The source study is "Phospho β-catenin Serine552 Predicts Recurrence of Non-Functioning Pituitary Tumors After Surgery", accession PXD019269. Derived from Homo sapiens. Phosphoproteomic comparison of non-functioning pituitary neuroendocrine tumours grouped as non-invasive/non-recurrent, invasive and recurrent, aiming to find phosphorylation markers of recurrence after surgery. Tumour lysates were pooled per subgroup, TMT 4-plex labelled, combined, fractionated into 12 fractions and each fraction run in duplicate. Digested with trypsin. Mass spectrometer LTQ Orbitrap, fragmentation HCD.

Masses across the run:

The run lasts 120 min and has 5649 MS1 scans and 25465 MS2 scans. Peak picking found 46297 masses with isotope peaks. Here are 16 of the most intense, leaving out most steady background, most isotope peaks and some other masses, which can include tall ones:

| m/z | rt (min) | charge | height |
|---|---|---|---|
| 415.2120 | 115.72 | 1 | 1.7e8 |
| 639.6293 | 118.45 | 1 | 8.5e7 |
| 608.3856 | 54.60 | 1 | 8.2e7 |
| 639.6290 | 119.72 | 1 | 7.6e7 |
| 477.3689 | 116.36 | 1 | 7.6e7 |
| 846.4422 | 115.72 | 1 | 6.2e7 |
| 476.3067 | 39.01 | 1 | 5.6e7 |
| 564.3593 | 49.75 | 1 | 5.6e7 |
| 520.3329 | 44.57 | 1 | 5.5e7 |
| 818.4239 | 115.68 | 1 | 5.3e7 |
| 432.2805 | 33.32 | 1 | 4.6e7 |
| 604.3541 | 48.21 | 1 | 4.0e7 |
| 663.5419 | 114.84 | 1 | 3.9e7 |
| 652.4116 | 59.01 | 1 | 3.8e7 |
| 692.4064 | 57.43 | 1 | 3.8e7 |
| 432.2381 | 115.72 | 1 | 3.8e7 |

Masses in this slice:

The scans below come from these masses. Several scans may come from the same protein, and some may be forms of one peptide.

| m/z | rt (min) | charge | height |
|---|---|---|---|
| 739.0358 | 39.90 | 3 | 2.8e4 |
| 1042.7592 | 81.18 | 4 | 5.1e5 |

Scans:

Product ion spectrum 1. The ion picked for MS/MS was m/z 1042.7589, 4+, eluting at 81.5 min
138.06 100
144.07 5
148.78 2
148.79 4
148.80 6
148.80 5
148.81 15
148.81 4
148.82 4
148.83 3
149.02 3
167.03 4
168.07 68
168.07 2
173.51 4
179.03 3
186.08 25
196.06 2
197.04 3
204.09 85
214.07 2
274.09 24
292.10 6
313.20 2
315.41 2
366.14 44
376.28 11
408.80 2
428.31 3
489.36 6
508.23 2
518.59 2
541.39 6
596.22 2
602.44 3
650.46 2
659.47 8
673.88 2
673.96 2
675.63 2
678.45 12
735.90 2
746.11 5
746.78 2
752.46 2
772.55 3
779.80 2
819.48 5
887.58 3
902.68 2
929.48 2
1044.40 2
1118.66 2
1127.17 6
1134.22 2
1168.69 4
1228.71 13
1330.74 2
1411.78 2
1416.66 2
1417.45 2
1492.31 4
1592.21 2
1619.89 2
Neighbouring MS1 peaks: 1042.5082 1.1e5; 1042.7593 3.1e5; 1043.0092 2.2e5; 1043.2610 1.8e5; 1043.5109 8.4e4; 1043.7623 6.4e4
Fragment annotation:
  138.06 oxonium HexNAc fragment
  144.07 oxonium HexNAc fragment
  168.07 oxonium HexNAc-2H2O
  186.08 oxonium HexNAc-H2O
  204.09 oxonium HexNAc
  274.09 oxonium NeuAc-H2O
  292.10 oxonium NeuAc
  366.14 oxonium HexHexNAc
  376.28 y1
  428.31 b2
  489.36 y2
  541.39 b3
  602.44 y3
  650.46 a4
  659.47 y4
  678.45 b4
  772.55 y5
  819.48 Y1^3+
  887.58 y6
  1127.17 Y0^2+
  1228.71 Y1^2+
  1492.31 Y4^2+
Plausible peptides:
#1 (tmt)-VVLHPN(HexNAc4Hex5NeuAc1)YSQVDIGLIK(tmt) with an M+1 precursor 90%
Source protein: Haptoglobin (HP, P00738)

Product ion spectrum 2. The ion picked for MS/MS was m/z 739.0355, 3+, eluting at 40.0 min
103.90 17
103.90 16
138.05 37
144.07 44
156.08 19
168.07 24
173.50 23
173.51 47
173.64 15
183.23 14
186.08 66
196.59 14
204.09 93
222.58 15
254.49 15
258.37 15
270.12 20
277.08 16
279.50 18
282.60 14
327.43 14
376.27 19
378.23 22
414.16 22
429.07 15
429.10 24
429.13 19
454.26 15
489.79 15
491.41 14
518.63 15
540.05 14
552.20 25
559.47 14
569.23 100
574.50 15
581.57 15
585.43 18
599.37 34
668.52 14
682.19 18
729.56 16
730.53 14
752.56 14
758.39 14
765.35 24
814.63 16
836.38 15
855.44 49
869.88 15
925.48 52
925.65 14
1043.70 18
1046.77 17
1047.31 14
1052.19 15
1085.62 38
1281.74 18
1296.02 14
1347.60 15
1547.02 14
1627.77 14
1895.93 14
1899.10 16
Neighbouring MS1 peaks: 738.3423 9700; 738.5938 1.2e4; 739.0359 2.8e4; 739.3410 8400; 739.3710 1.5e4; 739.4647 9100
Fragment annotation: no assignments
Plausible peptides: no reliable match

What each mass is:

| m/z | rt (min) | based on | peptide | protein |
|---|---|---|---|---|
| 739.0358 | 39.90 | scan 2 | unknown | - |
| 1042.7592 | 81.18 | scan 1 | (tmt)-VVLHPN(HexNAc4Hex5NeuAc1)YSQVDIGLIK(tmt) with an M+1 precursor | HP |